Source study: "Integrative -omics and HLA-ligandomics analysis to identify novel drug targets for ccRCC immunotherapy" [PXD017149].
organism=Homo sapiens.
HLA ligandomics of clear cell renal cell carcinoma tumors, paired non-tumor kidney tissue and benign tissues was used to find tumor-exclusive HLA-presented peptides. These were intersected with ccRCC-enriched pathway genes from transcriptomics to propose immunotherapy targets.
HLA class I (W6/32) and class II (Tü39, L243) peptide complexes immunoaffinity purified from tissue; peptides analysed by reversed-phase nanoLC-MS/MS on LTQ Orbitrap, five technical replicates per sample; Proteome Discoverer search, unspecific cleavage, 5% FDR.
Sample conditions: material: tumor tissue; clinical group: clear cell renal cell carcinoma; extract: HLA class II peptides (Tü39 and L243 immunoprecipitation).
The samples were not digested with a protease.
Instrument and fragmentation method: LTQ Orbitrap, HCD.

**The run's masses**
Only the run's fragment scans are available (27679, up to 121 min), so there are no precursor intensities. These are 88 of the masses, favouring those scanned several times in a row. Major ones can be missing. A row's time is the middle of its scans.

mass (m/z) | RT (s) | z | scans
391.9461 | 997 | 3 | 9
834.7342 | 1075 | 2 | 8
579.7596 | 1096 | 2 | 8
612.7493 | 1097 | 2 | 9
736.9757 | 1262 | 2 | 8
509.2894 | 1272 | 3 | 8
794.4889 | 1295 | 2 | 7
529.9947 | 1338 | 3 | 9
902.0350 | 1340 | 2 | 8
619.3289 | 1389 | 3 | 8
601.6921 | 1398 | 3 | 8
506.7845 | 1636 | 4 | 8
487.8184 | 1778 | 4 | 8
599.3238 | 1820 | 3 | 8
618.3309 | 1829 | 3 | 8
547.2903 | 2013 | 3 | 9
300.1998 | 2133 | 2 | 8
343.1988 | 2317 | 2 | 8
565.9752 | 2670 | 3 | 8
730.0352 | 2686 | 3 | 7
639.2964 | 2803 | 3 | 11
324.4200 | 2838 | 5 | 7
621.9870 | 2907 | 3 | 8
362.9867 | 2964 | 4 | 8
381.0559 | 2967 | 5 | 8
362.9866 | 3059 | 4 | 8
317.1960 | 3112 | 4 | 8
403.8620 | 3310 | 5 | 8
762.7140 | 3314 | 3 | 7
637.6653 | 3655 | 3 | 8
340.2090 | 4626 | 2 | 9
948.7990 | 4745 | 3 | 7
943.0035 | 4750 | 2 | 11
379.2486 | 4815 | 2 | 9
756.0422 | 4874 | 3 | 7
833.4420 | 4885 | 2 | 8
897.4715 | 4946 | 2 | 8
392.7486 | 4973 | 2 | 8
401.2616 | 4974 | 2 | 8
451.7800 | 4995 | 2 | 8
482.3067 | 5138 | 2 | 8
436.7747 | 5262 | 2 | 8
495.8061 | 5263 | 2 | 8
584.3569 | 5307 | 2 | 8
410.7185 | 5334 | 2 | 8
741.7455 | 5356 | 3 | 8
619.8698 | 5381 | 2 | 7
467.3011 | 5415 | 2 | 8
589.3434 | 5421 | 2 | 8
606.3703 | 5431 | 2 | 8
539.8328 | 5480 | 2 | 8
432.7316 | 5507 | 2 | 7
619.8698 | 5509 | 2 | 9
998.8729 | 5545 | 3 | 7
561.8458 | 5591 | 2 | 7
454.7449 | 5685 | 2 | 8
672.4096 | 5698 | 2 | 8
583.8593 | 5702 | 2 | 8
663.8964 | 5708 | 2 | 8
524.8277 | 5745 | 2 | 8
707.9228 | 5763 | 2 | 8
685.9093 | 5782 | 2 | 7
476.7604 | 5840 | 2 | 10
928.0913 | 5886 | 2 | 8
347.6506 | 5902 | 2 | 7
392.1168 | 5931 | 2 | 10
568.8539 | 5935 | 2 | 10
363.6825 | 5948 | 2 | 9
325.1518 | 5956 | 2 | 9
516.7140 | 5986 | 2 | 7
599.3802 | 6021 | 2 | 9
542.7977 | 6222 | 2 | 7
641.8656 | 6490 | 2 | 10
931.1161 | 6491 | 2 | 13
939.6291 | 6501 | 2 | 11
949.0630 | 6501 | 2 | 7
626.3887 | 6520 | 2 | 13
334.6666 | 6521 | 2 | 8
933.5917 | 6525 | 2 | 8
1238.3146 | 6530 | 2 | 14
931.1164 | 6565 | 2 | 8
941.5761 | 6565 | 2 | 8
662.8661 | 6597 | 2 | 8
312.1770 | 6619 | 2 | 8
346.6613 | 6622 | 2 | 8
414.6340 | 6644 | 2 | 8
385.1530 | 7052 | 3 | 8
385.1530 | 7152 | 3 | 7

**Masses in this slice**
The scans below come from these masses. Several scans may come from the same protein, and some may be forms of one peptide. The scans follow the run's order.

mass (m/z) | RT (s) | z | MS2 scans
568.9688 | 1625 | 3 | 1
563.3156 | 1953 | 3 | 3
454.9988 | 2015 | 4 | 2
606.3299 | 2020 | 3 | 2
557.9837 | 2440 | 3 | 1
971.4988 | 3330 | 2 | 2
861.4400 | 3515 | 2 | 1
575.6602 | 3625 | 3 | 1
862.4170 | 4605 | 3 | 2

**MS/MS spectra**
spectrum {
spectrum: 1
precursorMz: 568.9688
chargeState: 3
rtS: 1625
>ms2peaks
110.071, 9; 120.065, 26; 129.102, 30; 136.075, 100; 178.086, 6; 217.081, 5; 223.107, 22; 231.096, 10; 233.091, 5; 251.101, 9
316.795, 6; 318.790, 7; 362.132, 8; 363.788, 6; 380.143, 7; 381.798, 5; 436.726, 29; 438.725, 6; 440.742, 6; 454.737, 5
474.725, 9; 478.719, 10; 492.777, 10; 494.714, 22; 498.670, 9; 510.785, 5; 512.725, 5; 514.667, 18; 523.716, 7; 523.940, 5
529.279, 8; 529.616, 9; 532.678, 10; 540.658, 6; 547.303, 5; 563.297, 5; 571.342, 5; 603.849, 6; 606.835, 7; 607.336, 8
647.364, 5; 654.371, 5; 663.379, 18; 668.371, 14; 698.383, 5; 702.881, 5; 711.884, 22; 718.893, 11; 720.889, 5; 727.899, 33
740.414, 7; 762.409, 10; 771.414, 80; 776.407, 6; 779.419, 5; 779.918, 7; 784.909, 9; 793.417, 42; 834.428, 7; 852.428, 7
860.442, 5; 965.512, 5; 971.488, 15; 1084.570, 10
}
Hits:
- YSEIKIHKRETAET, 99%
Source protein: Sialic acid-binding Ig-like lectin 8 (SIGLEC8, Q9NYZ4)
What each peak is: 120.065 [y1] | 834.428 [y7] | 971.488 [y8] | 1084.570 [y9] | 606.835 [y10(2+)] | 663.379 [y11(2+)] | 727.899 [y12(2+)] | 771.414 [y13(2+)] | 251.101 [b2] | 380.143 [b3] | 793.417 [b13(2+)] | 231.096 [y2-H2O] | 654.371 [y11-H2O(2+)] | 718.893 [y12-H2O(2+)] | 762.409 [y13-H2O(2+)] | 233.091 [b2-H2O] | 362.132 [b3-H2O] | 784.909 [b13-NH3(2+)] | 223.107 [a2] | 217.081 [SE internal] | 110.071 [imm. H] | 136.075 [imm. Y] | 607.336 [y10(2+)+i]

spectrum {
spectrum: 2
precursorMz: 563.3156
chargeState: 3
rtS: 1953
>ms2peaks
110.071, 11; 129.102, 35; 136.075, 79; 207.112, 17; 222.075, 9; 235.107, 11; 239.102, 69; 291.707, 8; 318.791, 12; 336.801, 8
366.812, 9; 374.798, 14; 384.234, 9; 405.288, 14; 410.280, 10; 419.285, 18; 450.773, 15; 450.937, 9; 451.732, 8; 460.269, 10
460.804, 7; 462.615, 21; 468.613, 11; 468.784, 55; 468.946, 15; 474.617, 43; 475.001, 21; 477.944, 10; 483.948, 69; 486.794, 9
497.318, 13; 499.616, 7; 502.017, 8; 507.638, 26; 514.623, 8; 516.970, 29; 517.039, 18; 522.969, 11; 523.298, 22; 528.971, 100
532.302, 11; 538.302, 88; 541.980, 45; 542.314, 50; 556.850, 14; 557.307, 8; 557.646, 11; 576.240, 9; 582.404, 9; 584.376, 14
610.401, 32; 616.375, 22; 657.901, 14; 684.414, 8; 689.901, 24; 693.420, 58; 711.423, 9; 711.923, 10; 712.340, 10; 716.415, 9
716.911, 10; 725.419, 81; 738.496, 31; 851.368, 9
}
Hits:
- INRIIKVM[Oxidation]KHEAYG, 99%
Source protein: Collagen alpha-2(VI) chain (COL6A2, P12110)
What each peak is: 239.102 [y2] | 576.240 [y5] | 851.368 [y7] | 384.234 [b3] | 497.318 [b4] | 610.401 [b5] | 738.496 [b6] | 419.285 [b7(2+)] | 556.850 [b9(2+)] | 689.901 [b11(2+)] | 725.419 [b12(2+)] | 410.280 [b7-H2O(2+)] | 616.375 [b10-H2O(2+)] | 716.415 [b12-H2O(2+)] | 716.911 [b12-NH3(2+)] | 582.404 [a5] | 541.980 [parent-CH4SO(3+)] | 557.307 [parent-H2O(3+)] | 110.071 [imm. H] | 136.075 [imm. Y] | 542.314 [parent-CH4SO(3+)+i] | 557.646 [parent-H2O(3+)+i]

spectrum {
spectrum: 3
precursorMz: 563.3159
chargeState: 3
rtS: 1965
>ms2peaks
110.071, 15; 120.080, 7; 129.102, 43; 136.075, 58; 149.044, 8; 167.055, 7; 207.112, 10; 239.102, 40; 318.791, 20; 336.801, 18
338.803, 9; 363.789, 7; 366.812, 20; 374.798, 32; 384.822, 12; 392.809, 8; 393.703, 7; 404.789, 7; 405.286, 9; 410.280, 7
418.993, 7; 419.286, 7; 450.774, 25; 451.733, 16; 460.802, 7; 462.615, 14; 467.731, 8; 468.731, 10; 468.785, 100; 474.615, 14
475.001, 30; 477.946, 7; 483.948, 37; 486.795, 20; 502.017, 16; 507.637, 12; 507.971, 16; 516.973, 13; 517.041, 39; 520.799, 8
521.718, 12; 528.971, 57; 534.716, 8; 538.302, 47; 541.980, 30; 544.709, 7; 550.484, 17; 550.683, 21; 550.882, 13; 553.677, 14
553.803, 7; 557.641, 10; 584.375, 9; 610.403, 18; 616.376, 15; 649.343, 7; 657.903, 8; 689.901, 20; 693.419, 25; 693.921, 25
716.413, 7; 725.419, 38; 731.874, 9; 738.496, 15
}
Same precursor as scan 2 and at about the same time. The peaks in common include that scan's b5, b6, b7(2+), b11(2+), b12(2+) and y2.
Hits:
- INRIIKVM[Oxidation]KHEAYG, 90%
Source protein: Collagen alpha-2(VI) chain (COL6A2, P12110)
What each peak is: 239.102 [y2] | 610.403 [b5] | 738.496 [b6] | 419.286 [b7(2+)] | 689.901 [b11(2+)] | 725.419 [b12(2+)] | 410.280 [b7-H2O(2+)] | 616.376 [b10-H2O(2+)] | 716.413 [b12-H2O(2+)] | 541.980 [parent-CH4SO(3+)] | 557.641 [parent-NH3(3+)] | 110.071 [imm. H] | 136.075 [imm. Y]

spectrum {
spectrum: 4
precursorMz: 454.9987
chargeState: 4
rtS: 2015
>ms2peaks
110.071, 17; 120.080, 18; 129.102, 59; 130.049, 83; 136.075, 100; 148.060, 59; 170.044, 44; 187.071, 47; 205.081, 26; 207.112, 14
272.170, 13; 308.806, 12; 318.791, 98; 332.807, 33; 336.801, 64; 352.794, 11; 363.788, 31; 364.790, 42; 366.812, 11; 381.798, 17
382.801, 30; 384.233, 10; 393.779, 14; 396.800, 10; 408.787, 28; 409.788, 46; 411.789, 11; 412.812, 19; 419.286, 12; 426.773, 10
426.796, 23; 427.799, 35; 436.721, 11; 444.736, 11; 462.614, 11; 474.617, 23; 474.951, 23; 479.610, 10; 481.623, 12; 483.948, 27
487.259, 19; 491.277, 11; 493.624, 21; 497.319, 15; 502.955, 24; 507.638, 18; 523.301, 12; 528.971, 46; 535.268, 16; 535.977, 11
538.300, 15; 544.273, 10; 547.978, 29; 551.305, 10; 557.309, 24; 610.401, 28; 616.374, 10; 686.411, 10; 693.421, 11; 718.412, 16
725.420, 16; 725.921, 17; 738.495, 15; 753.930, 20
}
Against scan 3, the neutral mass is about 129.04 Da heavier. Recurring here: scan 3's b5, b6, b7(2+) and b12(2+).
Hits:
- INRIIKVM[Oxidation]KHEAYGE, 99%
Source protein: Collagen alpha-2(VI) chain (COL6A2, P12110)
What each peak is: 148.060 [y1] | 205.081 [y2] | 384.233 [b3] | 497.319 [b4] | 610.401 [b5] | 738.495 [b6] | 419.286 [b7(2+)] | 725.420 [b12(2+)] | 483.948 [b12(3+)] | 538.300 [b13(3+)] | 557.309 [b14(3+)] | 130.049 [y1-H2O] | 187.071 [y2-H2O] | 616.374 [b10-H2O(2+)] | 110.071 [imm. H] | 136.075 [imm. Y] | 725.921 [b12(2+)+i]

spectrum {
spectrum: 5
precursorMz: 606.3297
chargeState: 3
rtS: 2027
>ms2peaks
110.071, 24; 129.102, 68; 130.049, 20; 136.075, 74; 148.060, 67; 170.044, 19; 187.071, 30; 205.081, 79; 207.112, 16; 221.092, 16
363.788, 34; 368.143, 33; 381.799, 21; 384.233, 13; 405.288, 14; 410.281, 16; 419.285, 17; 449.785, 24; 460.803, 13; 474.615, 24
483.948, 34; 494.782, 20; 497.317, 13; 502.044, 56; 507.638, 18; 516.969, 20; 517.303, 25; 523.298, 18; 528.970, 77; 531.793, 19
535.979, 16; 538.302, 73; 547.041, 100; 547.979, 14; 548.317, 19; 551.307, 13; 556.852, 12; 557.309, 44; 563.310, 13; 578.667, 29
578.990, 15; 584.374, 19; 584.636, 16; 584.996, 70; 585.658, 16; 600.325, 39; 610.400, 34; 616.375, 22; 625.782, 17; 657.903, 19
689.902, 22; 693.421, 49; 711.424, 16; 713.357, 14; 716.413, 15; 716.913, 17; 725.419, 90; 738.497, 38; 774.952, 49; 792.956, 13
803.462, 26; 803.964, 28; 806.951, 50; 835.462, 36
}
The same neutral mass as scan 4, at another charge and at about the same time. Recurring here: that scan's b3, b4, b5, b6, b7(2+), b12(2+), y1 and y2.
Hits:
- INRIIKVM[Oxidation]KHEAYGE, 99%
Source protein: Collagen alpha-2(VI) chain (COL6A2, P12110)
What each peak is: 148.060 [y1] | 205.081 [y2] | 368.143 [y3] | 384.233 [b3] | 497.317 [b4] | 610.400 [b5] | 738.497 [b6] | 419.285 [b7(2+)] | 556.852 [b9(2+)] | 689.902 [b11(2+)] | 725.419 [b12(2+)] | 806.951 [b13(2+)] | 835.462 [b14(2+)] | 130.049 [y1-H2O] | 187.071 [y2-H2O] | 410.281 [b7-H2O(2+)] | 616.375 [b10-H2O(2+)] | 716.413 [b12-H2O(2+)] | 584.996 [parent-CH4SO(3+)] | 600.325 [parent-H2O(3+)] | 110.071 [imm. H] | 136.075 [imm. Y] | 716.913 [b12-H2O(2+)+i]

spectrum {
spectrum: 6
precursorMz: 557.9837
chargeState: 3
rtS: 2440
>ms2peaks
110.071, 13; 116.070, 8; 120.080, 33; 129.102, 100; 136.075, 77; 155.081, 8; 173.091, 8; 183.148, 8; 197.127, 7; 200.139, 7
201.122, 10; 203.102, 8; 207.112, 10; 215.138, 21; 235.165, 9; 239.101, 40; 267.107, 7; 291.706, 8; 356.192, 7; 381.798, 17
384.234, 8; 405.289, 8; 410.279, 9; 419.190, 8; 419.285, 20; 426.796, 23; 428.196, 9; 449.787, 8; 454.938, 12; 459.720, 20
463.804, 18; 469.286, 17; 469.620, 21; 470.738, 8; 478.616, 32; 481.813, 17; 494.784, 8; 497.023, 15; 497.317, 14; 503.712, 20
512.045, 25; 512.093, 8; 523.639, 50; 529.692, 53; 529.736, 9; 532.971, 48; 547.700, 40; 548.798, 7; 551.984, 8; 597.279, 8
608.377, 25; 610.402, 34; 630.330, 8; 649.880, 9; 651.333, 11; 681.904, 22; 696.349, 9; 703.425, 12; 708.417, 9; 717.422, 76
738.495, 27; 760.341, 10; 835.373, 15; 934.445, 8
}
Against scan 2, this peptide measures about 16.00 Da lighter. Recurring here: that scan's b3, b4, b5, b6, b7(2+) and y2. Moved by the same mass, divided by the ion's charge: that scan's b11(2+) to 681.904, b12(2+) to 717.422, y7 to 835.373.
Hits:
- INRIIKVMKHEAYG, 99%
Source protein: Collagen alpha-2(VI) chain (COL6A2, P12110)
What each peak is: 239.101 [y2] | 835.373 [y7] | 934.445 [y8] | 384.234 [b3] | 497.317 [b4] | 610.402 [b5] | 738.495 [b6] | 419.285 [b7(2+)] | 681.904 [b11(2+)] | 717.422 [b12(2+)] | 410.279 [b7-H2O(2+)] | 608.377 [b10-H2O(2+)] | 708.417 [b12-H2O(2+)] | 200.139 [a2] | 551.984 [parent-H2O(3+)] | 110.071 [imm. H] | 136.075 [imm. Y]

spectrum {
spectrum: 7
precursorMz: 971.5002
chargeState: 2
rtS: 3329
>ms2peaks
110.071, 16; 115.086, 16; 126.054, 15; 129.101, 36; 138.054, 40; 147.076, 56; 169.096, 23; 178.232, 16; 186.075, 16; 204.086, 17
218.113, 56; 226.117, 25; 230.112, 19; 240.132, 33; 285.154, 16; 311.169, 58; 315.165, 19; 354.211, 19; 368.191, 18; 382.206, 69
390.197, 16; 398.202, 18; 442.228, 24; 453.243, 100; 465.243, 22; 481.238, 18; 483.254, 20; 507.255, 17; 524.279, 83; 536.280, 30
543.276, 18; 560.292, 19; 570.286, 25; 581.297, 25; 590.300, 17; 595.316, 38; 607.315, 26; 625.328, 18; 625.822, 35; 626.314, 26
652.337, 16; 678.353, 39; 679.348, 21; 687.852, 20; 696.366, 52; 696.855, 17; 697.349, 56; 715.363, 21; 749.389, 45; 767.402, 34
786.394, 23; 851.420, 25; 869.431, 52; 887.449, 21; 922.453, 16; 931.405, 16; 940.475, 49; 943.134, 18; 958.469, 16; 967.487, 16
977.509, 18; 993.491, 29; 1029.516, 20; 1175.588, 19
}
Hits:
- AAAPAAAATAPTTAATTAATAAQ, 99%
Source protein: Signal recognition particle 14 kDa protein (SRP14, P37108)
What each peak is: 147.076 [y1] | 218.113 [y2] | 390.197 [y4] | 1175.588 [y13] | 311.169 [b4] | 382.206 [b5] | 453.243 [b6] | 524.279 [b7] | 595.316 [b8] | 696.366 [b9] | 767.402 [b10] | 678.353 [b9-H2O] | 749.389 [b10-H2O] | 115.086 [a2] | 354.211 [a5] | 240.132 [AAP internal] | 285.154 [AAAA internal] | 315.165 [AAAT internal] | 442.228 [PTTAA internal] | 483.254 [PAAAAT internal] | 543.276 [PTTAAT internal]

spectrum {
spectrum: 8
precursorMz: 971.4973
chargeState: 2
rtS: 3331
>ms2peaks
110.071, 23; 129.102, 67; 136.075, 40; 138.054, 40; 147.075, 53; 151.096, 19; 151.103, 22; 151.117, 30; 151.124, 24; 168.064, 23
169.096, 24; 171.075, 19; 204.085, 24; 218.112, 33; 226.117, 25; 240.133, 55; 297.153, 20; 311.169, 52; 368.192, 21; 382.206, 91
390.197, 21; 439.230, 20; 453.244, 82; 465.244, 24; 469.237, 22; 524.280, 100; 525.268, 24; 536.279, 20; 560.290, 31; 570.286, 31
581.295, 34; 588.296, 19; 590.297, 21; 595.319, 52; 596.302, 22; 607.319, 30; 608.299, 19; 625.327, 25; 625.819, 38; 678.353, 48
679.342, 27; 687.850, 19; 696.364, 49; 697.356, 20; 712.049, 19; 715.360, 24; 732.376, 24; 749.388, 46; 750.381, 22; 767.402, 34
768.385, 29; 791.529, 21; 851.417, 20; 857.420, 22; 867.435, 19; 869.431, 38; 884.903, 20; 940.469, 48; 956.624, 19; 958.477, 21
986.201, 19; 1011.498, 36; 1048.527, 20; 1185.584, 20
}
The same precursor as scan 7 and at about the same time. The peaks in common include that scan's b6, b7, b8, b9, b10, y1, y2 and y4.
Hits:
- AAAPAAAATAPTTAATTAATAAQ, 90%
Source protein: Signal recognition particle 14 kDa protein (SRP14, P37108)
What each peak is: 147.075 [y1] | 218.112 [y2] | 390.197 [y4] | 311.169 [b4] | 382.206 [b5] | 453.244 [b6] | 524.280 [b7] | 595.319 [b8] | 696.364 [b9] | 767.402 [b10] | 678.353 [b9-H2O] | 749.388 [b10-H2O] | 1048.527 [b13-H2O] | 240.133 [AAP internal]

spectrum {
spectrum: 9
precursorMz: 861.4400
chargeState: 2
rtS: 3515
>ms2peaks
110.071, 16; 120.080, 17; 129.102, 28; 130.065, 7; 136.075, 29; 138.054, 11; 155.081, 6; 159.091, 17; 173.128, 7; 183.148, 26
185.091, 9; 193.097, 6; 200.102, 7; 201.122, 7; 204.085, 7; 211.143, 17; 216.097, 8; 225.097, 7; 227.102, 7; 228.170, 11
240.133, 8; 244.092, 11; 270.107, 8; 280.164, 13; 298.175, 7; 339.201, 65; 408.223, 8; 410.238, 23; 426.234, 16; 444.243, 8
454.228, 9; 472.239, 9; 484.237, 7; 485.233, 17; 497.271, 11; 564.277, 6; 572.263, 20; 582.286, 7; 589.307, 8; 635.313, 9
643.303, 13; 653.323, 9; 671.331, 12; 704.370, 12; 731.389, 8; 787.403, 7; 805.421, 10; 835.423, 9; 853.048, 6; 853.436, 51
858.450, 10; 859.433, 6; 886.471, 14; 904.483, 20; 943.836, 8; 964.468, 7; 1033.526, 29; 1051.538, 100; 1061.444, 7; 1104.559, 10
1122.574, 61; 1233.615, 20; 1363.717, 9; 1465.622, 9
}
Hits:
- SSSPLQAPTPLASHTVE, 99%
Source protein: Eukaryotic translation initiation factor 4 gamma 1 (EIF4G1, Q04637)
What each peak is: 485.233 [y4] | 572.263 [y5] | 643.303 [y6] | 853.436 [y8] | 1051.538 [y10] | 1122.574 [y11] | 1363.717 [y13] | 472.239 [b5] | 671.331 [b7] | 835.423 [y8-H2O] | 1033.526 [y10-H2O] | 1104.559 [y11-H2O] | 1233.615 [y12-NH3] | 244.092 [b3-H2O] | 454.228 [b5-H2O] | 582.286 [b6-H2O] | 653.323 [b7-H2O] | 444.243 [a5] | 173.128 [TV-CO internal] | 183.148 [PL-CO internal] | 185.091 [SP internal] | 200.102 [QA internal] | 201.122 [TV internal] | 211.143 [PL internal] | 225.097 [SH internal] | 280.164 [SPL-H2O internal] | 298.175 [SPL internal] | 339.201 [PLQ internal] | 410.238 [PLQA internal] | 426.234 [SPLQ internal] | 110.071 [imm. H]

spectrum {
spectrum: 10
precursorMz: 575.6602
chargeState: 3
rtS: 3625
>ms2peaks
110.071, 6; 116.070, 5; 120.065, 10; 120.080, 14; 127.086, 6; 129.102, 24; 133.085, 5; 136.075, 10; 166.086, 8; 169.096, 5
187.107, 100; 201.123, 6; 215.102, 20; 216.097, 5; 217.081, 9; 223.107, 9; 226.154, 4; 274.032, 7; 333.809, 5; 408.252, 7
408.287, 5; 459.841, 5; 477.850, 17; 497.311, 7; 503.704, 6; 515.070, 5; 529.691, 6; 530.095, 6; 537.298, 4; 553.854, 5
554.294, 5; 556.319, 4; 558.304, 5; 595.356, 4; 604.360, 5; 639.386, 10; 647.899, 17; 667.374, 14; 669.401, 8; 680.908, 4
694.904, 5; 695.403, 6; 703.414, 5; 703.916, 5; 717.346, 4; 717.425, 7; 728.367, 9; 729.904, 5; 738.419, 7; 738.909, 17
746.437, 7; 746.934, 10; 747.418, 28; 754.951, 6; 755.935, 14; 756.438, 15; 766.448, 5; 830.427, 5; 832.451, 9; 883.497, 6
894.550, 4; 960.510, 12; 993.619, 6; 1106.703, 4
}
Hits:
- DVGTLQRLPKVIGNQS, 90%
Source protein: Delta(3,5)-Delta(2,4)-dienoyl-CoA isomerase, mitochondrial (ECH1, Q13011)
What each peak is: 755.935 [y14(2+)] | 215.102 [b2] | 883.497 [b8] | 604.360 [b11(2+)] | 746.437 [b14(2+)] | 216.097 [y2-H2O] | 217.081 [y2-NH3] | 746.934 [y14-H2O(2+)] | 747.418 [y14-NH3(2+)] | 595.356 [b11-H2O(2+)] | 187.107 [a2] | 756.438 [y14(2+)+i]

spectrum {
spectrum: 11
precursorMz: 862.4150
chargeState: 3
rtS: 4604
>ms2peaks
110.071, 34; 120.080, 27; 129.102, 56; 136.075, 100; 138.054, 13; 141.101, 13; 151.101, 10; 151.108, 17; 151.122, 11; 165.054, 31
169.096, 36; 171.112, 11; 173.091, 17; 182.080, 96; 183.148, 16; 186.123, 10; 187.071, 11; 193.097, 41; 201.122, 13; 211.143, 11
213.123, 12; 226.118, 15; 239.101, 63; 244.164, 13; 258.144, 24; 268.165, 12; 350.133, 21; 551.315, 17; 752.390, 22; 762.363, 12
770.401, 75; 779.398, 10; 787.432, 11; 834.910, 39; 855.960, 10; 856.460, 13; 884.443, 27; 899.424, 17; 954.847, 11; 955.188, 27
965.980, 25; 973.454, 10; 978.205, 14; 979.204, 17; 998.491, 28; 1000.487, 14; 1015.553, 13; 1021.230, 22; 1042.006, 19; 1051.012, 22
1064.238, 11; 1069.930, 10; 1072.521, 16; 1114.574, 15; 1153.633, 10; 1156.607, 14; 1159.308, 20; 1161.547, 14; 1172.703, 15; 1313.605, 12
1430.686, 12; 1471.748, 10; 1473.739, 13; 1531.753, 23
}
Hits:
- KDSPQTIPTYTDALHVYSTVEGY, 90%
Source protein: Caspase-14 (CASP14, P31944), a common contaminant
What each peak is: 182.080 [y1] | 239.101 [y2] | 770.401 [b7] | 1531.753 [b14] | 834.910 [b15(2+)] | 884.443 [b16(2+)] | 965.980 [b17(2+)] | 350.133 [y3-H2O] | 226.118 [b2-H2O] | 752.390 [b7-H2O] | 1000.487 [b18-H2O(2+)] | 1051.012 [b19-H2O(2+)] | 183.148 [IP-CO internal] | 187.071 [DA internal] | 201.122 [TV internal] | 211.143 [IP internal] | 110.071 [imm. H] | 136.075 [imm. Y]

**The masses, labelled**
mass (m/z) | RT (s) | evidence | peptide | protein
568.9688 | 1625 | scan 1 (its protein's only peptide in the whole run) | YSEIKIHKRETAET | SIGLEC8 (rests on one peptide)
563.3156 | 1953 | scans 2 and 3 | INRIIKVM[Oxidation]KHEAYG | COL6A2
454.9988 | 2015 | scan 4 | INRIIKVM[Oxidation]KHEAYGE | COL6A2
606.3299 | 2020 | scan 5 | INRIIKVM[Oxidation]KHEAYGE | COL6A2
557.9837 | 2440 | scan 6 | INRIIKVMKHEAYG | COL6A2
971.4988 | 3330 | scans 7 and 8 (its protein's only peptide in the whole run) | AAAPAAAATAPTTAATTAATAAQ | SRP14 (rests on one peptide)
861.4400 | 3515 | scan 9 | SSSPLQAPTPLASHTVE | EIF4G1
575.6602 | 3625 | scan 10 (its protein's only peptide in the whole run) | DVGTLQRLPKVIGNQS | ECH1 (rests on one peptide)
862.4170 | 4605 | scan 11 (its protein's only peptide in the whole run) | KDSPQTIPTYTDALHVYSTVEGY | CASP14, a contaminant (rests on one peptide)

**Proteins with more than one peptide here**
- Scans 2, 3, 4, 5 and 6: 2 peptides of Collagen alpha-2(VI) chain (COL6A2, P12110). These scans cover residues 231-245 of its 1019 residues.